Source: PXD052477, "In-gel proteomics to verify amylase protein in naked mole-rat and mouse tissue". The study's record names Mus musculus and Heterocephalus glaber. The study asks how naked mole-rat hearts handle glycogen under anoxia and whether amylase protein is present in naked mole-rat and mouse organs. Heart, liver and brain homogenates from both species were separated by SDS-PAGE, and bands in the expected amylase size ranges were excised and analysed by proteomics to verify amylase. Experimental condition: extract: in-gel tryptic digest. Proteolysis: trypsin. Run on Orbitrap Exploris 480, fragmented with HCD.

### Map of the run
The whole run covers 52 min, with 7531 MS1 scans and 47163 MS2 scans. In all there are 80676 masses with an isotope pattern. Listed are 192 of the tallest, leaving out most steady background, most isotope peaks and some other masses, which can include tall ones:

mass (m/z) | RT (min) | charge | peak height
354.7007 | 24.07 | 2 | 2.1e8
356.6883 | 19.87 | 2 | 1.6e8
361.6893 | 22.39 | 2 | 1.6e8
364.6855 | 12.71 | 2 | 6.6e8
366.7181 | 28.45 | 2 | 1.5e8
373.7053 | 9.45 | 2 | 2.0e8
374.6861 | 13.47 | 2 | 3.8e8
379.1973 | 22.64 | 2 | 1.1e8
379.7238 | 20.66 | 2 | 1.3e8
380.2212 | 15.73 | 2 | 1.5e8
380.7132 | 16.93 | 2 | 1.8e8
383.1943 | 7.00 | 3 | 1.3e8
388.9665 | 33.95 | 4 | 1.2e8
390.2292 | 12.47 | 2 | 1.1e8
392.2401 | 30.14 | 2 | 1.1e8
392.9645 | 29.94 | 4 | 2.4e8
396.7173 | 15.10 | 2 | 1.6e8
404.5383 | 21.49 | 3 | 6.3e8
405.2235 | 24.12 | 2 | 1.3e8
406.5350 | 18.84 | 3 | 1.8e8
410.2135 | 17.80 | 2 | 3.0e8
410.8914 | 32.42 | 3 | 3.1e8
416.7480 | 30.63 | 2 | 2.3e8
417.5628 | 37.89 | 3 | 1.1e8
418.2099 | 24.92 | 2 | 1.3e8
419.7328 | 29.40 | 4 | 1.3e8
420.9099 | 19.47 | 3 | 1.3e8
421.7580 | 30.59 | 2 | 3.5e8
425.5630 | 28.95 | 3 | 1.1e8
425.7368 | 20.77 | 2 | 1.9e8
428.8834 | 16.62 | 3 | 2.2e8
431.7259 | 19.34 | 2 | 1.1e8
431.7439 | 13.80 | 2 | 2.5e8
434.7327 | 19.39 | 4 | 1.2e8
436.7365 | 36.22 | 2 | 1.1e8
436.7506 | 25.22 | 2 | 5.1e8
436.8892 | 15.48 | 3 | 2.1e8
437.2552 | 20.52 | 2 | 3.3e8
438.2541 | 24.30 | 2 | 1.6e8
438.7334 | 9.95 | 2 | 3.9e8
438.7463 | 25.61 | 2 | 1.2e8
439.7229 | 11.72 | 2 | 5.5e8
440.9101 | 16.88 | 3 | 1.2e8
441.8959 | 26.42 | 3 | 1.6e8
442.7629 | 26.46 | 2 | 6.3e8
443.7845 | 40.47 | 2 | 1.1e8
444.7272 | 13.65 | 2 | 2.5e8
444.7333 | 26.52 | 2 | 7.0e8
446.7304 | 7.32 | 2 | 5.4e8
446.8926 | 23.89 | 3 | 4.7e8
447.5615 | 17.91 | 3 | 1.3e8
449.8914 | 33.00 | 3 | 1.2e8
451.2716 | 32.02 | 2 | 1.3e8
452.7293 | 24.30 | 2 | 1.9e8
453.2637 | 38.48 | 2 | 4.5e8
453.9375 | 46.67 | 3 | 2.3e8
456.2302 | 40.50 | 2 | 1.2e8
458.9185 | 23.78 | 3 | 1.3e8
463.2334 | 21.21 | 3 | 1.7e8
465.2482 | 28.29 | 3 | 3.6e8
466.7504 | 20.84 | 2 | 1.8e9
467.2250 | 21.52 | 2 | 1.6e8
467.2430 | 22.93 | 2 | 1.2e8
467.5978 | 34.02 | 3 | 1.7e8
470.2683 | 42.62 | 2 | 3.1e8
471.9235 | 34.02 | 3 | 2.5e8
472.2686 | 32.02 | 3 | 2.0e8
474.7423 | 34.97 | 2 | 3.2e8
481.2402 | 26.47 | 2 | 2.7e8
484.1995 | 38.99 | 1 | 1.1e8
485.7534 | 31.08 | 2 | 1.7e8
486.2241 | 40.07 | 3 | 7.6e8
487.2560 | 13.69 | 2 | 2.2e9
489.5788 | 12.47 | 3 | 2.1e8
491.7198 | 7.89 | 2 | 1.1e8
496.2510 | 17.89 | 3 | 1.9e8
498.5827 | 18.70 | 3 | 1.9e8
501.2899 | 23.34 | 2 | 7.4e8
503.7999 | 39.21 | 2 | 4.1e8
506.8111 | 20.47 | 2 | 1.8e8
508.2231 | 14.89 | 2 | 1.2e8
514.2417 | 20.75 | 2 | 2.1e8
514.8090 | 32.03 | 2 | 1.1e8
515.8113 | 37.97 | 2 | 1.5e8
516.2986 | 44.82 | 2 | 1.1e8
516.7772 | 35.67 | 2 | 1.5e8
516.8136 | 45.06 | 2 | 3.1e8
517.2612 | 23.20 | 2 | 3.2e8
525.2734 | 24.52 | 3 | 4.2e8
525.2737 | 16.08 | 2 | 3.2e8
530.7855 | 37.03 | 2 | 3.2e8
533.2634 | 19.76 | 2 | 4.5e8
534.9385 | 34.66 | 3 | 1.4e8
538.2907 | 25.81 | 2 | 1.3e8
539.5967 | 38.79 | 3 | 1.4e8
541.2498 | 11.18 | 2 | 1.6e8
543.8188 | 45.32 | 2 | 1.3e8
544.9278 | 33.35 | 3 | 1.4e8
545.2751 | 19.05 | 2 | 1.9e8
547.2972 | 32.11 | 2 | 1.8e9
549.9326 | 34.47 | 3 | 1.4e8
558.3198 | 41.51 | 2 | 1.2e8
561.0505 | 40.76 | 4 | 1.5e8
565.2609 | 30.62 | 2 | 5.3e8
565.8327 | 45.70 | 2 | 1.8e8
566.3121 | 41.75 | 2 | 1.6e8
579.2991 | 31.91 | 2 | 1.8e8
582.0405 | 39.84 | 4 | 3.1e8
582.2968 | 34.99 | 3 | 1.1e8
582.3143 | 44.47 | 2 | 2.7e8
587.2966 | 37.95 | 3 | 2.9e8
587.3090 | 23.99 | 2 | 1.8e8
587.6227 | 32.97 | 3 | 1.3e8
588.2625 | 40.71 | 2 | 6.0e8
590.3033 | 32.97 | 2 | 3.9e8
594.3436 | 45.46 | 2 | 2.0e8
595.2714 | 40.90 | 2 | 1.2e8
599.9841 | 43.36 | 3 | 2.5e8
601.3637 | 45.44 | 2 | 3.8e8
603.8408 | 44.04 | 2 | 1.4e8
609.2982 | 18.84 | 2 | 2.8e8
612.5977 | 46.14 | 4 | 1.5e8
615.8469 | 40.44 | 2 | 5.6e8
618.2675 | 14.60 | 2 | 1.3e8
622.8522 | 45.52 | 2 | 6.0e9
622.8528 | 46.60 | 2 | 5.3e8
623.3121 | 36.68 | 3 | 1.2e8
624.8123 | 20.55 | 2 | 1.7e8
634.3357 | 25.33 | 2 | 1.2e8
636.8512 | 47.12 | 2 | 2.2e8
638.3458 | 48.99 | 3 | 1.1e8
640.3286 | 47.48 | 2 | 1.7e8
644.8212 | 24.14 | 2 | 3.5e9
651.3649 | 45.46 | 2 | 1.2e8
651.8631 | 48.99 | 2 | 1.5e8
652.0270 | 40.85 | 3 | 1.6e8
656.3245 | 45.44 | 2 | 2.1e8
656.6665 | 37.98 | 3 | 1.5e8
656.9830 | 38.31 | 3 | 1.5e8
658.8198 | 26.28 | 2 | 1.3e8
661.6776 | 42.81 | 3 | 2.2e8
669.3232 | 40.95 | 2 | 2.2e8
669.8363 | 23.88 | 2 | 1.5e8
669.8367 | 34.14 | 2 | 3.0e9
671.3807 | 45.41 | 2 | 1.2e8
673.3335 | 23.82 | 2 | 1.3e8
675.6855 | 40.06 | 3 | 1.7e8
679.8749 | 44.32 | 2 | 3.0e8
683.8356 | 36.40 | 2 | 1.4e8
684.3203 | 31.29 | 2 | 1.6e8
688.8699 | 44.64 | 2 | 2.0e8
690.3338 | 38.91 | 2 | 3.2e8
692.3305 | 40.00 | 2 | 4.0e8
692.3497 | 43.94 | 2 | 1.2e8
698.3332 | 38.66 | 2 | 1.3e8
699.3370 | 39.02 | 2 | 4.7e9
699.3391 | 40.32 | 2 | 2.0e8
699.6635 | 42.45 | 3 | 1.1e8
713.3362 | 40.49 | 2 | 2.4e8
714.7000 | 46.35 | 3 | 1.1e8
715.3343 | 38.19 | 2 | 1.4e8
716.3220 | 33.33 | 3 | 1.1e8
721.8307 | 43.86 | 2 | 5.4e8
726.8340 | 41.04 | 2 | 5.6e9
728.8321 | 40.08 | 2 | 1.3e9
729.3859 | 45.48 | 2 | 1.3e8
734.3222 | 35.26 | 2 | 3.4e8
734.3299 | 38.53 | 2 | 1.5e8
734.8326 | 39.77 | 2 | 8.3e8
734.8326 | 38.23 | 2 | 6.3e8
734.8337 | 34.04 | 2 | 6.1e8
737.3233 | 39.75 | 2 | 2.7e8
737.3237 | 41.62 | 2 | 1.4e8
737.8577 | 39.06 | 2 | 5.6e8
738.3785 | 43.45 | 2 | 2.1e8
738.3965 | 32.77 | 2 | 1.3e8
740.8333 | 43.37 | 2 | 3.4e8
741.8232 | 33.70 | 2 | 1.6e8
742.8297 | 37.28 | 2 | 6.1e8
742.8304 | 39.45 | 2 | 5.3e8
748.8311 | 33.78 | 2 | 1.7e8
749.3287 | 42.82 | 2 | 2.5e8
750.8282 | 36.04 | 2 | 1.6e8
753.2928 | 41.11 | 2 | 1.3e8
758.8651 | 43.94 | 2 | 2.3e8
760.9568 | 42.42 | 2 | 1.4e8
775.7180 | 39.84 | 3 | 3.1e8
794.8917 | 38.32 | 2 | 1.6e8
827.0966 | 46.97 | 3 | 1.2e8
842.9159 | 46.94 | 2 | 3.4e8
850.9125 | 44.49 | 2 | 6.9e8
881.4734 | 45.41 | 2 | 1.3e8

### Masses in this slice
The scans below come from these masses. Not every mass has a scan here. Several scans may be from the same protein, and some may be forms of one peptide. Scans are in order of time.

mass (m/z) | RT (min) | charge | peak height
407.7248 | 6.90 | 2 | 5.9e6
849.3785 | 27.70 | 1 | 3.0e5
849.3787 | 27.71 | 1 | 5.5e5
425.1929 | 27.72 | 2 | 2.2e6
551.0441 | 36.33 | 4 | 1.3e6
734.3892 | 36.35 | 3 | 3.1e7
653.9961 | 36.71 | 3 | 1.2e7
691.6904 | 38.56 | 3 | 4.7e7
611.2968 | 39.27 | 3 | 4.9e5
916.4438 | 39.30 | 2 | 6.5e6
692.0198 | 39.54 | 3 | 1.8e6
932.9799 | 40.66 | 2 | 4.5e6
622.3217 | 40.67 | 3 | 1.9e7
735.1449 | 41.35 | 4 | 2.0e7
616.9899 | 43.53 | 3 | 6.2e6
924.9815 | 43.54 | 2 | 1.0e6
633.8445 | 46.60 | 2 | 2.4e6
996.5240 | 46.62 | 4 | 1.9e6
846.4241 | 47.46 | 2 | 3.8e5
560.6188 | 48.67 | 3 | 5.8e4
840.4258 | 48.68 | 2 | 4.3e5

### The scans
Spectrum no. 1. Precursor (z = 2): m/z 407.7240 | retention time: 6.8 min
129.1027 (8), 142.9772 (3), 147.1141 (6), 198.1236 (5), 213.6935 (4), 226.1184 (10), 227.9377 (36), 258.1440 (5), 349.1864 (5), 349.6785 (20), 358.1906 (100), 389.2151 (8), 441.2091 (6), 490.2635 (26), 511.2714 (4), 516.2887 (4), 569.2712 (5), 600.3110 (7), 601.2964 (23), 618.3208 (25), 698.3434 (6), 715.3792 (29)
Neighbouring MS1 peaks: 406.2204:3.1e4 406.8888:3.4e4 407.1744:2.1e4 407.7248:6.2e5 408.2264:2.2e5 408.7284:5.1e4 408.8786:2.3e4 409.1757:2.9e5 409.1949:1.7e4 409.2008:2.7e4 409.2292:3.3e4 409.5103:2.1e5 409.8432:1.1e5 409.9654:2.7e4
Peak assignments: 147.1141: y1 +K | 389.2151: y3 +NQ | 490.2635: y4 +T | 618.3208: y5 +Q | 715.3792: y6 +P | 358.1906: y6^2 | 129.1027: y1-H2O | 258.1440: y2-NH3 | 600.3110: y5-H2O | 601.2964: y5-NH3 | 698.3434: y6-NH3 | 349.1864: y6-H2O^2 | 349.6785: y6-NH3^2 | 198.1236: int. PQ-CO | 226.1184: int. PQ | 441.2091: int. PQTN | 569.2712: int. PQTNQ
Assignment: VPQTNQK (0.95)
Protein: GTP:AMP phosphotransferase AK3, mitochondrial (Ak3, A0AAX6NW47, Heterocephalus glaber)

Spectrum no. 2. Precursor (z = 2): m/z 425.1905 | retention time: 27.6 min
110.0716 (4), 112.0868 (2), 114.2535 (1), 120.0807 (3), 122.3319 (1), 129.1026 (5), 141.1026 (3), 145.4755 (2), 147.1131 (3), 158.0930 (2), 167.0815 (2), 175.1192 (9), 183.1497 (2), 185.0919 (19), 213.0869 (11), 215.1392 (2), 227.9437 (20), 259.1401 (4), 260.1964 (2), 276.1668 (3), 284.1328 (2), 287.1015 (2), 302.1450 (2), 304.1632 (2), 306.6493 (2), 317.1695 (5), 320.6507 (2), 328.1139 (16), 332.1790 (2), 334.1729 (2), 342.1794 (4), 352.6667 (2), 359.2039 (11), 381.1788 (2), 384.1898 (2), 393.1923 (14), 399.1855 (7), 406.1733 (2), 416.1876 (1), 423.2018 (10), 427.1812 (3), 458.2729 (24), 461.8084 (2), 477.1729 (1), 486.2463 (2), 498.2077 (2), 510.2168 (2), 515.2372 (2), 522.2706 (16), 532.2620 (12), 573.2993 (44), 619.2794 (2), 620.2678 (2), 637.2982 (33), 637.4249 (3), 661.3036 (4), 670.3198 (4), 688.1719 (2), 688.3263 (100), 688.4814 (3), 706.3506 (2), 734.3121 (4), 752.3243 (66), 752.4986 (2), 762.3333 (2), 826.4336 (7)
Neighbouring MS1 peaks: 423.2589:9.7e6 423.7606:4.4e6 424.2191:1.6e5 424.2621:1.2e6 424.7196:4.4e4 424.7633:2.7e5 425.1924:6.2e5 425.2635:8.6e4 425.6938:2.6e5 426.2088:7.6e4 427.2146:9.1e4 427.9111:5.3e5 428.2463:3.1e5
Peak assignments: 175.1192: y1 +R | 276.1668: y2 +T | 423.2018: y3 +M[+15.9949] | 522.2706: y4 +V | 637.2982: y5 +D | 752.3243: y6 +D | 213.0869: b2 +PD | 328.1139: b3 +D | 427.1812: b4 +V | 158.0930: y1-NH3 | 259.1401: y2-NH3 | 359.2039: y3-CH4SO | 406.1733: y3-NH3 | 458.2729: y4-CH4SO | 573.2993: y5-CH4SO | 620.2678: y5-NH3 | 688.3263: y6-CH4SO | 734.3121: y6-H2O | 510.2168: b5-CH4SO | 185.0919: a2 | 399.1855: a4 | 393.1923: p-CH4SO^2 | 416.1876: p-H2O^2 | 112.0868: immonium R-NH3
Assignment: PDDVM[+15.9949]TR (0.90)
Protein: GTP:AMP phosphotransferase AK3, mitochondrial (Ak3, A0AAX6NW47, Heterocephalus glaber)

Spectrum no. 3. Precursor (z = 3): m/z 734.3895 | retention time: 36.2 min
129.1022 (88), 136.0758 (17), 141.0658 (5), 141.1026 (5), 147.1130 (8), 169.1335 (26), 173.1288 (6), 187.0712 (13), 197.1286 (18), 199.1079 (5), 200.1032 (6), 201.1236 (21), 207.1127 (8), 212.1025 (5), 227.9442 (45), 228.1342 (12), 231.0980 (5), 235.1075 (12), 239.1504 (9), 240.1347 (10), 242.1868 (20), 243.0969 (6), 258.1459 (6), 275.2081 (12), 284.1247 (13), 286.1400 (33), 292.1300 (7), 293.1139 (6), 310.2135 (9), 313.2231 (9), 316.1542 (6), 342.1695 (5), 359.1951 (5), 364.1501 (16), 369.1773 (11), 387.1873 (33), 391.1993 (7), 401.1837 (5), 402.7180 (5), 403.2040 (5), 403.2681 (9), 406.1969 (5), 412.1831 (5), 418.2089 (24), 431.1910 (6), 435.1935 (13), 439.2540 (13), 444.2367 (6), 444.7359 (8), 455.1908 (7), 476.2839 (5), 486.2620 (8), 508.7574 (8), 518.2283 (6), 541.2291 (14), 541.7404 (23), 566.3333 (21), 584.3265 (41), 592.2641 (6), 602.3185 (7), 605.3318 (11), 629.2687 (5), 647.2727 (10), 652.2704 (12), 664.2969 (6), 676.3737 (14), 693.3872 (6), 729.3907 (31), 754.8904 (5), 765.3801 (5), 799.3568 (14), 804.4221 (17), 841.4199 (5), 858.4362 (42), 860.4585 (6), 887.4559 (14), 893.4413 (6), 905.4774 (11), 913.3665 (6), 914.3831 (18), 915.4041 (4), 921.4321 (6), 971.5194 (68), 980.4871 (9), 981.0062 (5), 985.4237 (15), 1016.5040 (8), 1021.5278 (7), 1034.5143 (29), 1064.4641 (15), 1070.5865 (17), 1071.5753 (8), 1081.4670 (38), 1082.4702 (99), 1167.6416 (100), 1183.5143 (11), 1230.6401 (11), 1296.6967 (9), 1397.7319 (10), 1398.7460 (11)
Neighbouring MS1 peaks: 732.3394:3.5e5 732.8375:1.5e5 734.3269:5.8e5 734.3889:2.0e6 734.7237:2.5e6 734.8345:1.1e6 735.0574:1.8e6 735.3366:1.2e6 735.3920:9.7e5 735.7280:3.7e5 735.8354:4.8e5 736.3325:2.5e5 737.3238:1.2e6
Peak assignments: 147.1130: y1 +K | 275.2081: y2 +K | 403.2681: y3 +Q | 566.3333: y4 +Y | 729.3907: y5 +Y | 858.4362: y6 +E | 971.5194: y7 +L | 486.2620: y7^2 | 1070.5865: y8 +V | 1167.6416: y9 +P | 584.3265: y9^2 | 1296.6967: y10 +E | 1397.7319: y11 +T | 980.4871: y16^2 | 242.1868: b2 +LK | 313.2231: b3 +A | 476.2839: b4 +Y | 605.3318: b5 +E | 676.3737: b6 +A | 804.4221: b7 +Q | 402.7180: b7^2 | 905.4774: b8 +T | 1034.5143: b9 +E | 1230.6401: b11 +PV | 129.1022: y1-H2O | 841.4199: y6-NH3 | 754.8904: y12-NH3^2 | 887.4559: b8-H2O | 444.2367: b8-H2O^2 | 1016.5040: b9-H2O | 508.7574: b9-H2O^2 | 310.2135: int. PVL | 364.1501: int. AYE | 406.1969: int. LEY | 439.2540: int. EPVL | 455.1908: int. YYQ | 602.3185: int. PVLEY | 765.3801: int. PVLEYY | 136.0758: immonium Y | 1398.7460: y11 isotope
Assignment: LKAYEAQTEPVLEYYQKK (0.99)
Protein: GTP:AMP phosphotransferase AK3, mitochondrial (Ak3, A0AAX6NW47, Heterocephalus glaber)

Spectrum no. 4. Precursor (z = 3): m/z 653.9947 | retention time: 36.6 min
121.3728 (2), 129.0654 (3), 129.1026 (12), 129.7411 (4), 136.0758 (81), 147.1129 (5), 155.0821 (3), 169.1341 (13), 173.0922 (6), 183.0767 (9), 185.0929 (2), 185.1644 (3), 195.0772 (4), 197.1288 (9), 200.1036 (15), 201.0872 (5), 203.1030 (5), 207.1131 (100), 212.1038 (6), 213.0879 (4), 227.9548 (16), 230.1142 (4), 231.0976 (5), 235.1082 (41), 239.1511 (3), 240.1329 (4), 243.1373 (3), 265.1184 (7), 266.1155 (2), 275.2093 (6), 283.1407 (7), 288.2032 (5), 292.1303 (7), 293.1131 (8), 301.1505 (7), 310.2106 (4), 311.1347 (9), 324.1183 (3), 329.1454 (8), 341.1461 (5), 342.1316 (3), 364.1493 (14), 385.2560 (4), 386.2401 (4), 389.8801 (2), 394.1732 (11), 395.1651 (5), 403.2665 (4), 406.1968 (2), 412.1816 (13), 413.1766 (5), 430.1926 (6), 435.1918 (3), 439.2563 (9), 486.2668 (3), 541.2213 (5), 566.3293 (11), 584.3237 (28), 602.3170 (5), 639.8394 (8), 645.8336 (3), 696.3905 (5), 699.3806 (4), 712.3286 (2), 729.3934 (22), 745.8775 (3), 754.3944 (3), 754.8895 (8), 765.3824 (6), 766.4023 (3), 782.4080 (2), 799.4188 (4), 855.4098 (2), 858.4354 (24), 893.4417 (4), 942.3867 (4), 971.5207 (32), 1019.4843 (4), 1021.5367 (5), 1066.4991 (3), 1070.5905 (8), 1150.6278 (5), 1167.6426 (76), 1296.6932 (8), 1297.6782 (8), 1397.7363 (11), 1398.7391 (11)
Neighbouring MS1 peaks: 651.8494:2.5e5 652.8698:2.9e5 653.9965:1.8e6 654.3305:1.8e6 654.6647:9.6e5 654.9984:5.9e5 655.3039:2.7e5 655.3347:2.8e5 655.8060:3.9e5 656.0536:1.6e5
Relative to scan 3, this peptide measures about 241.18 Da lighter. Recurring here: scan 3's y6, y7, y7^2, y8, y9, y9^2, y10 and y11. Shifted by that mass: scan 3's b5 to 364.1493 (b3 here), b6 to 435.1918 (b4 here).
Peak assignments: 147.1129: y1 +K | 275.2093: y2 +K | 403.2665: y3 +Q | 566.3293: y4 +Y | 729.3934: y5 +Y | 858.4354: y6 +E | 971.5207: y7 +L | 486.2668: y7^2 | 1070.5905: y8 +V | 1167.6426: y9 +P | 584.3237: y9^2 | 1296.6932: y10 +E | 1397.7363: y11 +T | 235.1082: b2 +AY | 364.1493: b3 +E | 435.1918: b4 +A | 129.1026: y1-H2O | 385.2560: y3-H2O | 386.2401: y3-NH3 | 1150.6278: y9-NH3 | 639.8394: y10-H2O^2 | 754.3944: y12-H2O^2 | 754.8895: y12-NH3^2 | 207.1131: a2 | 169.1341: int. PV-CO | 173.0922: int. EA-CO | 183.0767: int. EA-H2O | 197.1288: int. PV | 200.1036: int. AQ | 201.0872: int. EA | 203.1030: int. TE-CO | 212.1038: int. QT-H2O | 213.0879: int. TE-H2O | 230.1142: int. QT | 231.0976: int. TE | 265.1184: int. YE-CO | 283.1407: int. AQT-H2O | 292.1303: int. YQ | 293.1131: int. YE | 301.1505: int. AQT | 310.2106: int. PVL | 311.1347: int. EAQ-H2O | 329.1454: int. EAQ | 406.1968: int. LEY | 430.1926: int. EAQT | 439.2563: int. EPVL | 602.3170: int. PVLEY | 765.3824: int. PVLEYY | 136.0758: immonium Y | 1398.7391: y11 isotope
Assignment: AYEAQTEPVLEYYQKK (0.99)
Protein: GTP:AMP phosphotransferase AK3, mitochondrial (Ak3, A0AAX6NW47, Heterocephalus glaber)

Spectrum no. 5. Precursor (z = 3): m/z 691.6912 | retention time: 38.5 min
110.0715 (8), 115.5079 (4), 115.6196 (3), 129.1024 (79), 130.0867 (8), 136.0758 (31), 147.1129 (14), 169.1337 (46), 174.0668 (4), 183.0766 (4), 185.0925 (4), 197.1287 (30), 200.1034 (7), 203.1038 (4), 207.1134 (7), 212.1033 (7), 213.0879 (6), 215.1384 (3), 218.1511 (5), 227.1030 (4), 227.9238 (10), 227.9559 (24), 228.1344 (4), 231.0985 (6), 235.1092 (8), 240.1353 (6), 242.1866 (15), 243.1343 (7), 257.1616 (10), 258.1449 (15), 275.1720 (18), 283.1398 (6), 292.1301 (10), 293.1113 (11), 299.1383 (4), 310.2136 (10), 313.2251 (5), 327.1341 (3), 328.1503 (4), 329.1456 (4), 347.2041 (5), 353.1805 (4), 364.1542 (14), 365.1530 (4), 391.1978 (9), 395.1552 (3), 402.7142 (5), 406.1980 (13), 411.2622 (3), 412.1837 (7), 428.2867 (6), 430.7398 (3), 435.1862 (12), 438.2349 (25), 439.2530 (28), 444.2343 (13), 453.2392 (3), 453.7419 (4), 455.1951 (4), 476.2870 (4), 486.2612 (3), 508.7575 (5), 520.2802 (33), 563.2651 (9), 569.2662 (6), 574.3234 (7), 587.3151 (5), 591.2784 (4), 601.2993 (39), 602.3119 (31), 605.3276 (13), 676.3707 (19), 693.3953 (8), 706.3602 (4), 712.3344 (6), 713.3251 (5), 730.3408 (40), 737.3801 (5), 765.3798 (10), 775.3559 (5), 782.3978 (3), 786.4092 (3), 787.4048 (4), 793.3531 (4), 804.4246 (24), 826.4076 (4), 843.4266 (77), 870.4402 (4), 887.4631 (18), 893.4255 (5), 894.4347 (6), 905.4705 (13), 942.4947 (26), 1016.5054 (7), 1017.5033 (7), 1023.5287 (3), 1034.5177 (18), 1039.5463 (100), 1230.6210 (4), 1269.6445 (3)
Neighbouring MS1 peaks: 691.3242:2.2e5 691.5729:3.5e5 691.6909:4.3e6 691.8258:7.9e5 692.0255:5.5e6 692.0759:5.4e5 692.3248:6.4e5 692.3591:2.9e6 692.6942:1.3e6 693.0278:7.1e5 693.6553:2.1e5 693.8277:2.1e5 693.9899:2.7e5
Against scan 3, this peptide measures about 128.09 Da lighter. The peaks in common include that scan's b4, b5, b6, b7, b7^2, b8, b9 and y1. Moved by the same mass: that scan's y3 to 275.1720 (y2 here), y4 to 438.2349 (y3 here), y5 to 601.2993 (y4 here), y6 to 730.3408 (y5 here), y7 to 843.4266 (y6 here).
Peak assignments: 147.1129: y1 +K | 275.1720: y2 +Q | 438.2349: y3 +Y | 601.2993: y4 +Y | 730.3408: y5 +E | 843.4266: y6 +L | 942.4947: y7 +V | 1039.5463: y8 +P | 520.2802: y8^2 | 1269.6445: y10 +TE | 242.1866: b2 +LK | 313.2251: b3 +A | 476.2870: b4 +Y | 605.3276: b5 +E | 676.3707: b6 +A | 804.4246: b7 +Q | 402.7142: b7^2 | 905.4705: b8 +T | 453.2392: b8^2 | 1034.5177: b9 +E | 129.1024: y1-H2O | 130.0867: y1-NH3 | 257.1616: y2-H2O | 258.1449: y2-NH3 | 712.3344: y5-H2O | 826.4076: y6-NH3 | 587.3151: b5-H2O | 786.4092: b7-H2O | 787.4048: b7-NH3 | 887.4631: b8-H2O | 444.2343: b8-H2O^2 | 1016.5054: b9-H2O | 508.7575: b9-H2O^2 | 169.1337: int. PV-CO | 197.1287: int. PV | 200.1034: int. AQ | 203.1038: int. TE-CO | 207.1134: int. AY-CO | 213.0879: int. TE-H2O | 215.1384: int. LE-CO | 227.1030: int. EP | 231.0985: int. TE | 235.1092: int. AY | 243.1343: int. LE | 292.1301: int. YQ | 293.1113: int. YE | 299.1383: int. YY-CO | 310.2136: int. PVL | 327.1341: int. YY | 328.1503: int. TEP | 329.1456: int. EAQ | 406.1980: int. LEY | 435.1862: int. AYEA | 439.2530: int. EPVL | 455.1951: int. YYQ | 765.3798: int. PVLEYY | 136.0758: immonium Y | 453.7419: b8^2 isotope | 1017.5033: b9-H2O isotope
Assignment: LKAYEAQTEPVLEYYQK (0.99)
Protein: GTP:AMP phosphotransferase AK3, mitochondrial (Ak3, A0AAX6NW47, Heterocephalus glaber)

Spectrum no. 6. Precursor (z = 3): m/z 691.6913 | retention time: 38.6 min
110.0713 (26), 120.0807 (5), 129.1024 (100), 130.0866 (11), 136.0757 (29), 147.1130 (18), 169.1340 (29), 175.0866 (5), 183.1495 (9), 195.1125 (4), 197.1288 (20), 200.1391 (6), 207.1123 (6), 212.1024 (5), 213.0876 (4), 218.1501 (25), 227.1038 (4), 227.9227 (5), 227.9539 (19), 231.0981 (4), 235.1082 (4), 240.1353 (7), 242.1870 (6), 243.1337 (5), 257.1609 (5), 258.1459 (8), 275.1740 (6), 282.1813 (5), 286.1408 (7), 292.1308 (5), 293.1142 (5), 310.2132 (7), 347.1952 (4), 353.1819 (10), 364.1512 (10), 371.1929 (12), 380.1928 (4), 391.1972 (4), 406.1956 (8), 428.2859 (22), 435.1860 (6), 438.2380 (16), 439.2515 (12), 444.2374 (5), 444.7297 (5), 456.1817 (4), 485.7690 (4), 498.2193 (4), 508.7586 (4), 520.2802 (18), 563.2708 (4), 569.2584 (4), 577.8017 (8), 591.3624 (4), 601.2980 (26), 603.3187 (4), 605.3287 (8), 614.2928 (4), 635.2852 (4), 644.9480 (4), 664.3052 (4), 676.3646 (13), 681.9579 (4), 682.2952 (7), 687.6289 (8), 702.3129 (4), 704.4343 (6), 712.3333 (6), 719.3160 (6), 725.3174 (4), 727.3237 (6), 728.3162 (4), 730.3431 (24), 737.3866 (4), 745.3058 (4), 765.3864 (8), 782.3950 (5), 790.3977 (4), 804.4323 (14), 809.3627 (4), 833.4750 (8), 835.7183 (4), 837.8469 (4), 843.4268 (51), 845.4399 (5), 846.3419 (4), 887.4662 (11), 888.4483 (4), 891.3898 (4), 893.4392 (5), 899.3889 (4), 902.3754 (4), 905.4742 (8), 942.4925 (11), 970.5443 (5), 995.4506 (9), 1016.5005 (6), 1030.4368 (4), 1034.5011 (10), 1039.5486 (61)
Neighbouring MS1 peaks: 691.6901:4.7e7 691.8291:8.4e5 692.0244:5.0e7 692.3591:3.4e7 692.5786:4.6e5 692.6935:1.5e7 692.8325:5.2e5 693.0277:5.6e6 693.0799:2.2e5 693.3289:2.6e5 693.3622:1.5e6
Same precursor as scan 5 and at about the same time. Recurring here: that scan's y2, y3, y4, y5, y6, y7, y8 and y8^2.
Peak assignments: 147.1130: y1 +K | 275.1740: y2 +Q | 438.2380: y3 +Y | 601.2980: y4 +Y | 730.3431: y5 +E | 843.4268: y6 +L | 942.4925: y7 +V | 1039.5486: y8 +P | 520.2802: y8^2 | 242.1870: b2 +LK | 605.3287: b5 +AYE | 676.3646: b6 +A | 804.4323: b7 +Q | 905.4742: b8 +T | 1034.5011: b9 +E | 129.1024: y1-H2O | 130.0866: y1-NH3 | 257.1609: y2-H2O | 258.1459: y2-NH3 | 712.3333: y5-H2O | 790.3977: y13-H2O^2 | 887.4662: b8-H2O | 888.4483: b8-NH3 | 444.2374: b8-H2O^2 | 444.7297: b8-NH3^2 | 1016.5005: b9-H2O | 508.7586: b9-H2O^2 | 310.2132: int. PVL | 364.1512: int. AYE | 406.1956: int. LEY | 435.1860: int. AYEA | 569.2584: int. LEYY | 765.3864: int. PVLEYY | 136.0757: immonium Y
Assignment: LKAYEAQTEPVLEYYQK (0.99)
Protein: GTP:AMP phosphotransferase AK3, mitochondrial (Ak3, A0AAX6NW47, Heterocephalus glaber)

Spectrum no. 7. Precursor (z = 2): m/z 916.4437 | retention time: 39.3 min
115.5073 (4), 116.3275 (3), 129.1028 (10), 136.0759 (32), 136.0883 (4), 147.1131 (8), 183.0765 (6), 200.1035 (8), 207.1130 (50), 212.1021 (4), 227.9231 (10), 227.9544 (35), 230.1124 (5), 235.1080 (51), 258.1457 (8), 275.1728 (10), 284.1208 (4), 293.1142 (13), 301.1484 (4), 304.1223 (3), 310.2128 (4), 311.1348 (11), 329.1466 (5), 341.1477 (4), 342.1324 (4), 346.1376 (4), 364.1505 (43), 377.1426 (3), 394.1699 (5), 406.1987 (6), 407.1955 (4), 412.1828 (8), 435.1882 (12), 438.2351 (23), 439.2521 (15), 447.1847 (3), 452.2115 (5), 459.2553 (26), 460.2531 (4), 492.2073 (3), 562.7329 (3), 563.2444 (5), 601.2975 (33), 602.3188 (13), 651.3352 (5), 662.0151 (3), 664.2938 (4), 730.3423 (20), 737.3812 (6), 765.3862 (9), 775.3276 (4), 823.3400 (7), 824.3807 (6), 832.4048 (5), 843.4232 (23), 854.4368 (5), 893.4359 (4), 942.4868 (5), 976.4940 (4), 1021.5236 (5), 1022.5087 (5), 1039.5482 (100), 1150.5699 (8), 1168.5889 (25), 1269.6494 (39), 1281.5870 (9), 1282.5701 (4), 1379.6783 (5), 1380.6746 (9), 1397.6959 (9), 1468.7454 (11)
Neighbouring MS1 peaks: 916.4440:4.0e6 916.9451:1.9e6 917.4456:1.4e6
Relative to scan 4, the neutral mass is about 128.09 Da lighter. The peaks in common include that scan's b2, b3, b4 and y1. Moved by the same mass: scan 4's y3 to 275.1728 (y2 here), y4 to 438.2351 (y3 here), y5 to 601.2975 (y4 here), y6 to 730.3423 (y5 here), y7 to 843.4232 (y6 here).
Peak assignments: 147.1131: y1 +K | 275.1728: y2 +Q | 438.2351: y3 +Y | 601.2975: y4 +Y | 730.3423: y5 +E | 843.4232: y6 +L | 942.4868: y7 +V | 1039.5482: y8 +P | 1168.5889: y9 +E | 1397.6959: y11 +QT | 1468.7454: y12 +A | 235.1080: b2 +AY | 364.1505: b3 +E | 435.1882: b4 +A | 563.2444: b5 +Q | 664.2938: b6 +T | 129.1028: y1-H2O | 258.1457: y2-NH3 | 1150.5699: y9-H2O | 1379.6783: y11-H2O | 1380.6746: y11-NH3 | 346.1376: b3-H2O | 775.3276: b7-H2O | 207.1130: a2 | 407.1955: a4 | 200.1035: int. AQ | 212.1021: int. QT-H2O | 230.1124: int. QT | 293.1142: int. YE | 301.1484: int. AQT | 310.2128: int. PVL | 311.1348: int. EAQ-H2O | 329.1466: int. EAQ | 406.1987: int. LEY | 439.2521: int. EPVL | 492.2073: int. YEAQ | 602.3188: int. PVLEY | 765.3862: int. PVLEYY | 136.0759: immonium Y
Assignment: AYEAQTEPVLEYYQK (0.99)
Protein: GTP:AMP phosphotransferase AK3, mitochondrial (Ak3, A0AAX6NW47, Heterocephalus glaber)

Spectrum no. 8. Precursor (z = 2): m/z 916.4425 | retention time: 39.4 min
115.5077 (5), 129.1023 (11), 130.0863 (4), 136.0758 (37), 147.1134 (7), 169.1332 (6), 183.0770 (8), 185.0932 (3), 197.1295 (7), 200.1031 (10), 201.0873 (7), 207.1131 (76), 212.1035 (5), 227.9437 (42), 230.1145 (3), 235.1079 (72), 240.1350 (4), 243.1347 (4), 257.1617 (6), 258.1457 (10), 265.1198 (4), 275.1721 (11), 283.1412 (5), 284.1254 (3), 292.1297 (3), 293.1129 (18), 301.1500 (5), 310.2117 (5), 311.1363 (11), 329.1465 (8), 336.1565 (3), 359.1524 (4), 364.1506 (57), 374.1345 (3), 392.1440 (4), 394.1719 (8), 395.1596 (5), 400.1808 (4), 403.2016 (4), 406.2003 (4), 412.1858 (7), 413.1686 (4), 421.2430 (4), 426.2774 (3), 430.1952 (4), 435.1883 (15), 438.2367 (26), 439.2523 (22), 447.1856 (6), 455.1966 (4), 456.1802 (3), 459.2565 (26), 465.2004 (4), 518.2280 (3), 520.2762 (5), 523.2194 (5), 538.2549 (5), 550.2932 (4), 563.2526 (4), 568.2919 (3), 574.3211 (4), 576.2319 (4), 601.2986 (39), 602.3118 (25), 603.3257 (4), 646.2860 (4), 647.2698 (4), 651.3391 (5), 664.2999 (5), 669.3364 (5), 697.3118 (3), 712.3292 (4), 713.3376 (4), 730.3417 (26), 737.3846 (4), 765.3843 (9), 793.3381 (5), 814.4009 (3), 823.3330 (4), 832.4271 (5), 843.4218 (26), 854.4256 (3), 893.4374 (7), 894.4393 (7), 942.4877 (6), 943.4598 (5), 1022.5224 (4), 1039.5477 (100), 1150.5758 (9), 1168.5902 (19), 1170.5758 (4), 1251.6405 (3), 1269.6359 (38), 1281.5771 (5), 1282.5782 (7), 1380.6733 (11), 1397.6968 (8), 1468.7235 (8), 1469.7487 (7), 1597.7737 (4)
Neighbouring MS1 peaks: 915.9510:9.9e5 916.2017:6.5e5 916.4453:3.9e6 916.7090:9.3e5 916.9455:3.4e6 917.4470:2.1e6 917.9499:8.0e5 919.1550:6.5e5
The same precursor as scan 7 and at about the same time. Recurring here: scan 7's y4, y5, y6, y7, y8, y9, y11 and y12.
Peak assignments: 147.1134: y1 +K | 275.1721: y2 +Q | 438.2367: y3 +Y | 601.2986: y4 +Y | 730.3417: y5 +E | 843.4218: y6 +L | 942.4877: y7 +V | 1039.5477: y8 +P | 520.2762: y8^2 | 1168.5902: y9 +E | 1269.6359: y10 +T | 1397.6968: y11 +Q | 1468.7235: y12 +A | 1597.7737: y13 +E | 235.1079: b2 +AY | 364.1506: b3 +E | 435.1883: b4 +A | 563.2526: b5 +Q | 664.2999: b6 +T | 793.3381: b7 +E | 129.1023: y1-H2O | 130.0863: y1-NH3 | 257.1617: y2-H2O | 258.1457: y2-NH3 | 712.3292: y5-H2O | 1022.5224: y8-NH3 | 1150.5758: y9-H2O | 1380.6733: y11-NH3 | 646.2860: b6-H2O | 647.2698: b6-NH3 | 207.1131: a2 | 336.1565: a3 | 169.1332: int. PV-CO | 183.0770: int. EA-H2O | 197.1295: int. PV | 200.1031: int. AQ | 201.0873: int. EA | 212.1035: int. QT-H2O | 230.1145: int. QT | 243.1347: int. LE | 265.1198: int. YE-CO | 283.1412: int. AQT-H2O | 292.1297: int. YQ | 293.1129: int. YE | 301.1500: int. AQT | 310.2117: int. PVL | 311.1363: int. EAQ-H2O | 329.1465: int. EAQ | 406.2003: int. LEY | 430.1952: int. EAQT | 439.2523: int. EPVL | 455.1966: int. YYQ | 456.1802: int. EYY | 765.3843: int. PVLEYY | 136.0758: immonium Y
Assignment: AYEAQTEPVLEYYQK (0.99)
Protein: GTP:AMP phosphotransferase AK3, mitochondrial (Ak3, A0AAX6NW47, Heterocephalus glaber)

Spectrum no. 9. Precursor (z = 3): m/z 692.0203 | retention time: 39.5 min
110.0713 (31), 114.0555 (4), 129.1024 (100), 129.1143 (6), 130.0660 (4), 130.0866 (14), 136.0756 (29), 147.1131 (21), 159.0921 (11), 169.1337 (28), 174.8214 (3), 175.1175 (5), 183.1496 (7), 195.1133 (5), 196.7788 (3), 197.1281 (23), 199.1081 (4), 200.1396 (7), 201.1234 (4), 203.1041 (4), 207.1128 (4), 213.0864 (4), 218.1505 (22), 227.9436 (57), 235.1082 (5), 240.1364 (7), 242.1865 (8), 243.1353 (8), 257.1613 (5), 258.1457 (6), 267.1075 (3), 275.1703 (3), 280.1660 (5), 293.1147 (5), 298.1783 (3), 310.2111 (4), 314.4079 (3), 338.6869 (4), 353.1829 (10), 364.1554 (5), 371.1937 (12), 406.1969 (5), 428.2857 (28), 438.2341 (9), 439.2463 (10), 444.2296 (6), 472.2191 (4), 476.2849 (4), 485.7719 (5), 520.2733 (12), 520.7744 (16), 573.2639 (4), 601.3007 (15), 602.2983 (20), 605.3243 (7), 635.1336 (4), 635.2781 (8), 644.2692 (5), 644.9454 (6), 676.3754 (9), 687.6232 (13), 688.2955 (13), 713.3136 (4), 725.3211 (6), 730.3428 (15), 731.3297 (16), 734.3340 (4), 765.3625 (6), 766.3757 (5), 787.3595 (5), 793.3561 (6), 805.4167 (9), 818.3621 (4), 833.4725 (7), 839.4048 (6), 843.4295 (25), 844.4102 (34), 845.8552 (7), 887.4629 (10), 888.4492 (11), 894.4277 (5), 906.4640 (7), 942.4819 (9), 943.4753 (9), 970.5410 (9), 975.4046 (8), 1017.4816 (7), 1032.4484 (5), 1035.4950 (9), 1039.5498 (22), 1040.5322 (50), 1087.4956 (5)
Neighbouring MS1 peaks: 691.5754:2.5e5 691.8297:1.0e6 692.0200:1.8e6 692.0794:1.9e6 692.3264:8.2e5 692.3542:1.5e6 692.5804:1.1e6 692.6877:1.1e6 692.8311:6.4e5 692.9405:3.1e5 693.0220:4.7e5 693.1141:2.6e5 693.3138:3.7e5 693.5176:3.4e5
Against scan 6, this peptide measures about 0.99 Da heavier. Shared peaks include scan 6's y2, y3, y4, y5, y6, y7, y8 and y8^2. Shifted by that mass: scan 6's b7 to 805.4167, b8 to 906.4640, b9 to 1035.4950.
Peak assignments: 147.1131: y1 +K | 275.1703: y2 +Q | 438.2341: y3 +Y | 601.3007: y4 +Y | 730.3428: y5 +E | 843.4295: y6 +L | 942.4819: y7 +V | 1039.5498: y8 +P | 520.2733: y8^2 | 242.1865: b2 +LK | 476.2849: b4 +AY | 605.3243: b5 +E | 676.3754: b6 +A | 338.6869: b6^2 | 805.4167: b7 +Q[+0.9840] | 906.4640: b8 +T | 1035.4950: b9 +E | 129.1024: y1-H2O | 130.0866: y1-NH3 | 257.1613: y2-H2O | 258.1457: y2-NH3 | 713.3136: y5-NH3 | 888.4492: b8-H2O | 1017.4816: b9-H2O | 310.2111: int. PVL | 406.1969: int. LEY | 136.0756: immonium Y
Assignment: LKAYEAQ[+0.9840]TEPVLEYYQK (0.98)
Protein: GTP:AMP phosphotransferase AK3, mitochondrial (Ak3, A0AAX6NW47, Heterocephalus glaber)

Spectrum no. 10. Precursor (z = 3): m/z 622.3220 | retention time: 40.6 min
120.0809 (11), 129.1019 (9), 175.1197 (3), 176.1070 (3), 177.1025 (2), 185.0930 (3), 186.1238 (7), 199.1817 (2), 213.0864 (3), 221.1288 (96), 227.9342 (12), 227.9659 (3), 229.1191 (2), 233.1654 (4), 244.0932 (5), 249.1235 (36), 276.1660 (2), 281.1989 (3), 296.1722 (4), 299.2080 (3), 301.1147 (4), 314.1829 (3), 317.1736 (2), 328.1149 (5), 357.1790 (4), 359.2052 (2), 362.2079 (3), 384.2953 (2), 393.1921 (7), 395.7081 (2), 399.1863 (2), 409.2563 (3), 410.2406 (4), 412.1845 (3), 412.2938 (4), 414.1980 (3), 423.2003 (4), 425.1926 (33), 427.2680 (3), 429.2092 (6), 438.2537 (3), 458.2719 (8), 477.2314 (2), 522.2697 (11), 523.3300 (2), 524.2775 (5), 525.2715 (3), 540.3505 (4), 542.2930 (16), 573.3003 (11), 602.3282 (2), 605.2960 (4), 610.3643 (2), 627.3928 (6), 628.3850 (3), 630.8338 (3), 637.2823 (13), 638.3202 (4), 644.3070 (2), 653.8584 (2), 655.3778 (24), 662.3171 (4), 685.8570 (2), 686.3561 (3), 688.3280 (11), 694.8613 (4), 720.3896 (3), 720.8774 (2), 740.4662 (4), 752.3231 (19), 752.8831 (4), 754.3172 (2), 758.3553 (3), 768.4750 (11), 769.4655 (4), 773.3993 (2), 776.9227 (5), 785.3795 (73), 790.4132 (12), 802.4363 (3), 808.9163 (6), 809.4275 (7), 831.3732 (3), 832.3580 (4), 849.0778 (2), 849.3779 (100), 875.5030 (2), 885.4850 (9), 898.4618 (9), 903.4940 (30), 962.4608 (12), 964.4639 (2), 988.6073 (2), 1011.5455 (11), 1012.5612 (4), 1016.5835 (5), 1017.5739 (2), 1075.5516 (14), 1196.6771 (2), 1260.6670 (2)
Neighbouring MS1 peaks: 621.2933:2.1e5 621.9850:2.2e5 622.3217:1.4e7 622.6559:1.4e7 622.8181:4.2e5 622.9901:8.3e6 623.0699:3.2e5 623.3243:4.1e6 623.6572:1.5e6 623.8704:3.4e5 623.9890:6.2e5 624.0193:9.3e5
Relative to scan 2, this peptide measures about 1015.58 Da heavier. The peaks in common include that scan's y1, y2, y3, y4 and y6.
Peak assignments: 175.1197: y1 +R | 276.1660: y2 +T | 423.2003: y3 +M[+15.9949] | 522.2697: y4 +V | 752.3231: y6 +DD | 849.3779: y7 +P | 425.1926: y7^2 | 962.4608: y8 +I | 1075.5516: y9 +L | 602.3282: y10^2 +K | 1260.6670: y11 +G | 630.8338: y11^2 | 694.8613: y12^2 +Q | 808.9163: y14^2 +ID | 249.1235: b2 +TF | 362.2079: b3 +I | 477.2314: b4 +D | 605.2960: b5 +Q | 662.3171: b6 +G | 790.4132: b7 +K | 395.7081: b7^2 | 903.4940: b8 +L | 1016.5835: b9 +I | 359.2052: y3-CH4SO | 458.2719: y4-CH4SO | 573.3003: y5-CH4SO | 688.3280: y6-CH4SO | 785.3795: y7-CH4SO | 831.3732: y7-H2O | 832.3580: y7-NH3 | 393.1921: y7-CH4SO^2 | 898.4618: y8-CH4SO | 1011.5455: y9-CH4SO | 685.8570: y12-H2O^2 | 686.3561: y12-NH3^2 | 776.9227: y14-CH4SO^2 | 644.3070: b6-H2O | 885.4850: b8-H2O | 221.1288: a2 | 875.5030: a8 | 185.0930: int. PD-CO | 186.1238: int. GK | 213.0864: int. PD | 229.1191: int. ID | 244.0932: int. DQ | 299.2080: int. GKL | 301.1147: int. DQG | 314.1829: int. QGK | 328.1149: int. PDD | 357.1790: int. IDQ | 412.2938: int. GKLI | 414.1980: int. IDQG | 427.2680: int. QGKL | 429.2092: int. DQGK | 120.0809: immonium F
Assignment: TFIDQGKLIPDDVM[+15.9949]TR (0.99)
Protein: GTP:AMP phosphotransferase AK3, mitochondrial (Ak3, A0AAX6NW47, Heterocephalus glaber)

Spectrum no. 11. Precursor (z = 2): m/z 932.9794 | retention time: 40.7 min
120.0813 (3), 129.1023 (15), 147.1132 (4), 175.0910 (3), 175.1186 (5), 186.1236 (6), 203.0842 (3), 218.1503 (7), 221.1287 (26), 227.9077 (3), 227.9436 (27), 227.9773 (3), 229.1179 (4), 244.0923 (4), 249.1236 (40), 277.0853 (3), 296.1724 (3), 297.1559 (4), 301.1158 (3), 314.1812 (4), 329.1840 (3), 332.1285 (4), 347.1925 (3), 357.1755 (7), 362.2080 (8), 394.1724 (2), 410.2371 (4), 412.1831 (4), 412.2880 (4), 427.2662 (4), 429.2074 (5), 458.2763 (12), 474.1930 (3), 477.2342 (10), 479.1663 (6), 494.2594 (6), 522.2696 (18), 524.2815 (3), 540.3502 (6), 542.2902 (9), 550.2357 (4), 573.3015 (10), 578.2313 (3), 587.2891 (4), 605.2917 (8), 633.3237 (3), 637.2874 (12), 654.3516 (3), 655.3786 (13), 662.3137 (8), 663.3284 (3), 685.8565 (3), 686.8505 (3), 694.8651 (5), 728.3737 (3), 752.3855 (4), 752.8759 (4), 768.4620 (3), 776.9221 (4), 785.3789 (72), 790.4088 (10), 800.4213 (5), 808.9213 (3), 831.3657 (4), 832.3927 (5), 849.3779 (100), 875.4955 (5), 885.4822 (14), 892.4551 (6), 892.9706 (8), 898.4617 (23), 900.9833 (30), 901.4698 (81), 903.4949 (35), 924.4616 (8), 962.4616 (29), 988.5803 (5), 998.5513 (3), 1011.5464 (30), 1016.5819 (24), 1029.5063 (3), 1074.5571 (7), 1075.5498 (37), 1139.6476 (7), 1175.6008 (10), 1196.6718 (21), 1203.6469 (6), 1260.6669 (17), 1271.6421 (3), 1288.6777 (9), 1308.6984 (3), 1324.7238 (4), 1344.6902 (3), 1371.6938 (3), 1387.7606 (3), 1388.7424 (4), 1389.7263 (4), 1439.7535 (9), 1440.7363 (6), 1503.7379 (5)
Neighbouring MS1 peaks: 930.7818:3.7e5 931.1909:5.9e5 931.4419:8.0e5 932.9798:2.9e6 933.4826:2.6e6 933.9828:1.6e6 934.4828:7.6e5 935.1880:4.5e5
Same neutral mass as scan 10, in a different charge state and at about the same time. Recurring here: scan 10's y1, y4, y7, y8, y9, y11, y12^2 and y14^2.
Peak assignments: 175.1186: y1 +R | 522.2696: y4 +VM[+15.9949]T | 637.2874: y5 +D | 849.3779: y7 +PD | 962.4616: y8 +I | 1075.5498: y9 +L | 1203.6469: y10 +K | 1260.6669: y11 +G | 1388.7424: y12 +Q | 694.8651: y12^2 | 1503.7379: y13 +D | 752.3855: y13^2 | 808.9213: y14^2 +I | 249.1236: b2 +TF | 362.2080: b3 +I | 477.2342: b4 +D | 605.2917: b5 +Q | 662.3137: b6 +G | 790.4088: b7 +K | 903.4949: b8 +L | 1016.5819: b9 +I | 458.2763: y4-CH4SO | 573.3015: y5-CH4SO | 785.3789: y7-CH4SO | 831.3657: y7-H2O | 898.4617: y8-CH4SO | 1011.5464: y9-CH4SO | 1139.6476: y10-CH4SO | 1196.6718: y11-CH4SO | 1324.7238: y12-CH4SO | 1371.6938: y12-NH3 | 685.8565: y12-H2O^2 | 1439.7535: y13-CH4SO | 776.9221: y14-CH4SO^2 | 800.4213: y14-NH3^2 | 587.2891: b5-H2O | 885.4822: b8-H2O | 998.5513: b9-H2O | 221.1287: a2 | 875.4955: a8 | 988.5803: a9 | 900.9833: p-CH4SO^2 | 924.4616: p-NH3^2 | 186.1236: int. GK | 229.1179: int. ID | 244.0923: int. DQ | 301.1158: int. DQG | 314.1812: int. QGK | 357.1755: int. IDQ | 427.2662: int. QGKL | 429.2074: int. DQGK | 120.0813: immonium F
Assignment: TFIDQGKLIPDDVM[+15.9949]TR (0.99)
Protein: GTP:AMP phosphotransferase AK3, mitochondrial (Ak3, A0AAX6NW47, Heterocephalus glaber)

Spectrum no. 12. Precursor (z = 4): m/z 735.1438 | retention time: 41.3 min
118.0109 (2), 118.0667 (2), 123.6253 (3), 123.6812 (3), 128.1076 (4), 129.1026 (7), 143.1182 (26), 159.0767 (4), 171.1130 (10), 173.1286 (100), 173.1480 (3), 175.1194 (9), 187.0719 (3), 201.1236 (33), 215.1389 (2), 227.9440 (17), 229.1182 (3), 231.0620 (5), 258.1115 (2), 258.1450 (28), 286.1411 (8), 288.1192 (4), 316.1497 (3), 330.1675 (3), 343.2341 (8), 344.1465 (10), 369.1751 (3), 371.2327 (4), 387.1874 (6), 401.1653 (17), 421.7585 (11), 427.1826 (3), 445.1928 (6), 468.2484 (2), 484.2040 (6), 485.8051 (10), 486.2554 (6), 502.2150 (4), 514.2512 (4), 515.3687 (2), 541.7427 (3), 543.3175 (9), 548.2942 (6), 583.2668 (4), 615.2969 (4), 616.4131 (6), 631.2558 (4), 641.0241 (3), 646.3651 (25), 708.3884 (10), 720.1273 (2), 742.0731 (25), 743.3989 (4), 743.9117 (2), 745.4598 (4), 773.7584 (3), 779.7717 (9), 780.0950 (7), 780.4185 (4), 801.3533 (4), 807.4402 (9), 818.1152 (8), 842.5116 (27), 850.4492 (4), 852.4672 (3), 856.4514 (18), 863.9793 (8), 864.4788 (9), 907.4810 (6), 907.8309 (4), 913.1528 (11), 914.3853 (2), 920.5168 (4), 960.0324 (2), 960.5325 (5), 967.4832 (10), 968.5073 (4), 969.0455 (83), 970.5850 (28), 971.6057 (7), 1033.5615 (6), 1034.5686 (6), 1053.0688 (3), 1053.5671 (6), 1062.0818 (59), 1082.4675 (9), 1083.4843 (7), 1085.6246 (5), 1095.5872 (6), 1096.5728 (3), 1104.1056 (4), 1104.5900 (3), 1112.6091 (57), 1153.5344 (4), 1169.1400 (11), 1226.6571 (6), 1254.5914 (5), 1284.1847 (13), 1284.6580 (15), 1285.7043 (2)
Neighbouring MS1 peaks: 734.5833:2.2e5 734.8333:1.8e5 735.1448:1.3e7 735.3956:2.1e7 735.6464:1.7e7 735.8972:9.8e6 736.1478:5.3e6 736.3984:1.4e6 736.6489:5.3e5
Peak assignments: 175.1194: y1 +R | 515.3687: y4 +VIK | 616.4131: y5 +T | 745.4598: y6 +E | 842.5116: y7 +P | 421.7585: y7^2 | 485.8051: y8^2 +K | 1085.6246: y9 +D | 543.3175: y9^2 | 743.3989: y12^2 +RED | 807.4402: y13^2 +Q | 863.9793: y14^2 +I | 920.5168: y15^2 +L | 969.0455: y16^2 +P | 646.3651: y16^3 | 1033.5615: y17^2 +E | 1062.0818: y18^2 +G | 708.3884: y18^3 | 1112.6091: y19^2 +T | 742.0731: y19^3 | 1169.1400: y20^2 +L | 779.7717: y20^3 | 1226.6571: y21^2 +D | 818.1152: y21^3 | 1284.1847: y22^2 +D | 856.4514: y22^3 | 913.1528: y24^3 +GI | 201.1236: b2 +TV | 258.1450: b3 +G | 371.2327: b4 +I | 486.2554: b5 +D | 960.0324: y16-H2O^2 | 960.5325: y16-NH3^2 | 1053.0688: y18-H2O^2 | 1053.5671: y18-NH3^2 | 1104.1056: y19-NH3^2 | 468.2484: b5-H2O | 583.2668: b6-H2O | 173.1286: a2 | 343.2341: a4 | 143.1182: int. GI-CO | 159.0767: int. TG | 171.1130: int. GI | 187.0719: int. GE | 215.1389: int. LT | 229.1182: int. ID | 231.0620: int. DD | 286.1411: int. GID | 288.1192: int. TGE | 330.1675: int. DLT | 344.1465: int. IDD | 387.1874: int. DLTG | 401.1653: int. GIDD | 445.1928: int. DDLT | 864.4788: y14^2 isotope
Assignment: TVGIDDLTGEPLIQREDDKPETVIKR (0.50) / TVGIDDLTGEPLIQREDDKPETVLKR (0.50)
These differ only by I and L, which have the same mass.
Protein: GTP:AMP phosphotransferase AK3, mitochondrial (Ak3, A0AAX6NW47, Heterocephalus glaber)

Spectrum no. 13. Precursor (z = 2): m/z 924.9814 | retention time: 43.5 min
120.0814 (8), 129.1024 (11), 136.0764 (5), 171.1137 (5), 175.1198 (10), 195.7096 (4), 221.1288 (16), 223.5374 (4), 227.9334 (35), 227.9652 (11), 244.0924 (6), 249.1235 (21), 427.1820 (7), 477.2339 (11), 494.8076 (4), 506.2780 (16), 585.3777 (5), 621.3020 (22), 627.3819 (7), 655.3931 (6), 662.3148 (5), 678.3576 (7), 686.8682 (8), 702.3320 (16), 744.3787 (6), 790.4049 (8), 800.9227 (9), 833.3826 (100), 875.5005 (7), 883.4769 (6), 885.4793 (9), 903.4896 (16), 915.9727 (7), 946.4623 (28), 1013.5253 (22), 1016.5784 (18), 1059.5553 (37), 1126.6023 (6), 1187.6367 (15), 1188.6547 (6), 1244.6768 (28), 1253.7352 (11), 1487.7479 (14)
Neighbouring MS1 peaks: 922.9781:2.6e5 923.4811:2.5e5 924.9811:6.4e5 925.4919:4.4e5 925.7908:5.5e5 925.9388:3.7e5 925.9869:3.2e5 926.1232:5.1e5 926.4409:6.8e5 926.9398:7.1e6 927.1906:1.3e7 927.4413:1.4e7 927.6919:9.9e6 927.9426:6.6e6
Relative to scan 10, the neutral mass is about 16.00 Da lighter. Recurring here: that scan's b2, b4, b6, b7, b8, b9 and y1. Moved by the same mass: scan 10's y4 to 506.2780, y7 to 833.3826, y8 to 946.4623, y9 to 1059.5553, y11 to 1244.6768.
Peak assignments: 175.1198: y1 +R | 506.2780: y4 +VMT | 621.3020: y5 +D | 833.3826: y7 +PD | 946.4623: y8 +I | 1059.5553: y9 +L | 1187.6367: y10 +K | 1244.6768: y11 +G | 686.8682: y12^2 +Q | 1487.7479: y13 +D | 744.3787: y13^2 | 800.9227: y14^2 +I | 249.1235: b2 +TF | 477.2339: b4 +ID | 662.3148: b6 +QG | 790.4049: b7 +K | 903.4896: b8 +L | 1016.5784: b9 +I | 678.3576: y12-NH3^2 | 885.4793: b8-H2O | 221.1288: a2 | 875.5005: a8 | 915.9727: p-H2O^2 | 244.0924: int. DQ | 427.1820: int. PDDV | 120.0814: immonium F
Assignment: TFIDQGKLIPDDVMTR (0.99)
Protein: GTP:AMP phosphotransferase AK3, mitochondrial (Ak3, A0AAX6NW47, Heterocephalus glaber)

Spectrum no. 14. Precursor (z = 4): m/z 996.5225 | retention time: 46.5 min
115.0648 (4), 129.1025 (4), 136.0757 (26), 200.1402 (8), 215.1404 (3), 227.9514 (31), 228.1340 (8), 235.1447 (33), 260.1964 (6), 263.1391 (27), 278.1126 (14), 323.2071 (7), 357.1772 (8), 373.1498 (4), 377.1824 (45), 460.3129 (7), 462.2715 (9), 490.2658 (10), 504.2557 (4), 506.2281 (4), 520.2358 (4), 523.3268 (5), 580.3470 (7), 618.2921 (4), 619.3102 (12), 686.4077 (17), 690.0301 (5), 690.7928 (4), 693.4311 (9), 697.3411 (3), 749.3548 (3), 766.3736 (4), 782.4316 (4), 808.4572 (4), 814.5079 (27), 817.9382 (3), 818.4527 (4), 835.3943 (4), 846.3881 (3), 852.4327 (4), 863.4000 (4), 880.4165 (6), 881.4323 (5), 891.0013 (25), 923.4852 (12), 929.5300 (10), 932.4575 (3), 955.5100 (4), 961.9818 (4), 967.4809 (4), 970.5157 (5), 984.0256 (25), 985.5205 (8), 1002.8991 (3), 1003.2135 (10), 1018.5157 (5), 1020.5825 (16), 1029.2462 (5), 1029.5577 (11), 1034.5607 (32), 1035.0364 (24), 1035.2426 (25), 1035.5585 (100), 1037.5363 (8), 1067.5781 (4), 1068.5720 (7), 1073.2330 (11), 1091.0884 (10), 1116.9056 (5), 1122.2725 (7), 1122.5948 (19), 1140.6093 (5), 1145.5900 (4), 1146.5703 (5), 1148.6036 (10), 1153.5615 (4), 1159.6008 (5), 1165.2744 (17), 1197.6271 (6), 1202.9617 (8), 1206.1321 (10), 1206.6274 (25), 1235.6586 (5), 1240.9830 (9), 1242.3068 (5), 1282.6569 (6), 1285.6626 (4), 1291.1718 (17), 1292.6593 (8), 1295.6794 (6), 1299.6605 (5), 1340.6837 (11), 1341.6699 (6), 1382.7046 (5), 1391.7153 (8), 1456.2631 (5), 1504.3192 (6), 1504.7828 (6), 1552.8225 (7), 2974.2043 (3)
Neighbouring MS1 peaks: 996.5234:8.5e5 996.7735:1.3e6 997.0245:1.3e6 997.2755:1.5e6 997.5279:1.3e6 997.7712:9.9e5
Peak assignments: 260.1964: y2 +IK | 460.3129: y4 +TV | 686.4077: y6 +PE | 814.5079: y7 +K | 929.5300: y8 +D | 891.0013: y15^2 | 955.5100: y16^2 +E | 984.0256: y17^2 +G | 1034.5607: y18^2 +T | 690.0301: y18^3 | 1091.0884: y19^2 +L | 1148.6036: y20^2 +D | 1206.1321: y21^2 +D | 1291.1718: y23^2 +GI | 1340.6837: y24^2 +V | 970.5157: y26^3 +KT | 1073.2330: y29^3 +NPP | 1122.2725: y30^3 +F | 1165.2744: y31^3 +E | 1202.9617: y32^3 +I | 1240.9830: y33^3 +N | 263.1391: b2 +VY | 377.1824: b3 +N | 490.2658: b4 +I | 619.3102: b5 +E | 766.3736: b6 +F | 880.4165: b7 +N | 1037.5363: b19^2 | 129.1025: y1-H2O | 1552.8225: y13-H2O | 1197.6271: y21-NH3^2 | 1282.6569: y23-NH3^2 | 1382.7046: y25-NH3^2 | 749.3548: b6-NH3 | 863.4000: b7-NH3 | 1285.6626: b11-H2O | 235.1447: a2 | 462.2715: a4 | 200.1402: int. NI-CO | 215.1404: int. LT | 228.1340: int. NI | 278.1126: int. YN | 323.2071: int. PPK | 357.1772: int. NIE | 523.3268: int. PPKTV | 580.3470: int. PPKTVG | 136.0757: immonium Y | 1206.6274: y21^2 isotope
Assignment: VYNIEFNPPKTVGIDDLTGEPLIQREDDKPETVIK (0.50) / VYNIEFNPPKTVGIDDLTGEPLIQREDDKPETVLK (0.50)
These differ only by I and L, which have the same mass.
Protein: GTP:AMP phosphotransferase AK3, mitochondrial (Ak3, A0AAX6NW47, Heterocephalus glaber)

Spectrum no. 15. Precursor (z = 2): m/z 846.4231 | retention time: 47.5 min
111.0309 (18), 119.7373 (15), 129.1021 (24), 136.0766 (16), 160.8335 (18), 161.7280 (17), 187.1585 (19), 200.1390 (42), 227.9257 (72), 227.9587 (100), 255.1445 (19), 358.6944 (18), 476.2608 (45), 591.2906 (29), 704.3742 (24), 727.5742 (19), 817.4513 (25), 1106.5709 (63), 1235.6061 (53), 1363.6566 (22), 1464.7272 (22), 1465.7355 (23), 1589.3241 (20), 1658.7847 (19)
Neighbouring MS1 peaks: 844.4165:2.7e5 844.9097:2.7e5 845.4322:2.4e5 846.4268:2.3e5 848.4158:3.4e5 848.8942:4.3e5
Peak assignments: 476.2608: y4 | 591.2906: y5 +D | 704.3742: y6 +L | 817.4513: y7 +L | 1106.5709: y9 +SW[+15.9949] | 1235.6061: y10 +E | 1363.6566: y11 +Q | 1464.7272: y12 +T | 255.1445: y2-NH3 | 200.1390: a2 | 1465.7355: y12 isotope
Assignment: NLTQESW[+15.9949]LLDGFPR (0.75) / something unlisted (0.25)
Protein: GTP:AMP phosphotransferase AK3, mitochondrial (Ak3, A0AAX6NW47, Heterocephalus glaber), if the peptide is right

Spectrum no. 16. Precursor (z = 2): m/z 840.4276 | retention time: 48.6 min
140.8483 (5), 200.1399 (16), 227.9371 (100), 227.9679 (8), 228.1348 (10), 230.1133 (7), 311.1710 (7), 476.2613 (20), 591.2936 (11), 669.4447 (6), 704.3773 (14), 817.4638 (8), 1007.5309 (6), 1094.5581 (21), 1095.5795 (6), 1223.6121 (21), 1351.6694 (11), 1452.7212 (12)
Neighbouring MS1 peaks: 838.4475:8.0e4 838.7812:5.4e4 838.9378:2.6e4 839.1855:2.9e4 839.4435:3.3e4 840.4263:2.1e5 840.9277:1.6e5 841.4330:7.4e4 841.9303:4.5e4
Peak assignments: 476.2613: y4 | 591.2936: y5 +D | 704.3773: y6 +L | 817.4638: y7 +L | 1007.5309: y8 +W[+3.9949] | 1094.5581: y9 +S | 1223.6121: y10 +E | 1351.6694: y11 +Q | 1452.7212: y12 +T | 228.1348: b2 +NL | 311.1710: b3-H2O | 200.1399: a2 | 230.1133: int. TQ
Assignment: NLTQESW[+3.9949]LLDGFPR (0.90)
Protein: GTP:AMP phosphotransferase AK3, mitochondrial (Ak3, A0AAX6NW47, Heterocephalus glaber)

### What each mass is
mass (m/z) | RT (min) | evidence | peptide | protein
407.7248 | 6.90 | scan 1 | VPQTNQK | Ak3
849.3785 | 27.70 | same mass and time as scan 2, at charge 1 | PDDVM[+15.9949]TR | Ak3
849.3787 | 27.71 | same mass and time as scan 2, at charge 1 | PDDVM[+15.9949]TR | Ak3
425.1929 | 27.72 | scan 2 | PDDVM[+15.9949]TR | Ak3
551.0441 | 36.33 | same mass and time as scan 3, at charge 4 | LKAYEAQTEPVLEYYQKK | Ak3
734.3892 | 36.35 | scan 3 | LKAYEAQTEPVLEYYQKK | Ak3
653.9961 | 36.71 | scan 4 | AYEAQTEPVLEYYQKK | Ak3
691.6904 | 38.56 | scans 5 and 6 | LKAYEAQTEPVLEYYQK | Ak3
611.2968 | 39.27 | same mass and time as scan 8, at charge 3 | AYEAQTEPVLEYYQK | Ak3
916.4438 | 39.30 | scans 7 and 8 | AYEAQTEPVLEYYQK | Ak3
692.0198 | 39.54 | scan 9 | LKAYEAQ[+0.9840]TEPVLEYYQK | Ak3
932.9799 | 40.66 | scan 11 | TFIDQGKLIPDDVM[+15.9949]TR | Ak3
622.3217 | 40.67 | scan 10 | TFIDQGKLIPDDVM[+15.9949]TR | Ak3
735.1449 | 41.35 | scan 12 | TVGIDDLTGEPLIQREDDKPETVIKR (I or L uncertain) | Ak3
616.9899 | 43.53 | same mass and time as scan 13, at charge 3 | TFIDQGKLIPDDVMTR | Ak3
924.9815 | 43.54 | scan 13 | TFIDQGKLIPDDVMTR | Ak3
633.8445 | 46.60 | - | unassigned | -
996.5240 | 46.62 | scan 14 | VYNIEFNPPKTVGIDDLTGEPLIQREDDKPETVIK (I or L uncertain) | Ak3
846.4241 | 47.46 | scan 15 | NLTQESW[+15.9949]LLDGFPR (uncertain) | Ak3, if the peptide is right
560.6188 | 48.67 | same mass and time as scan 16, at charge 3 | NLTQESW[+3.9949]LLDGFPR | Ak3
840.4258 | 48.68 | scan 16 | NLTQESW[+3.9949]LLDGFPR | Ak3

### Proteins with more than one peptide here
- Scans 1, 2, 3, 4, 5, 6, 7, 8, 9, 10, 11, 12, 13, 14 and 16: 10 peptides of GTP:AMP phosphotransferase AK3, mitochondrial (Ak3, A0AAX6NW47, Heterocephalus glaber). These scans cover residues 58-73, 81-94, 137-190 and 216-222 of its 227 residues. Scan 15 may belong here too.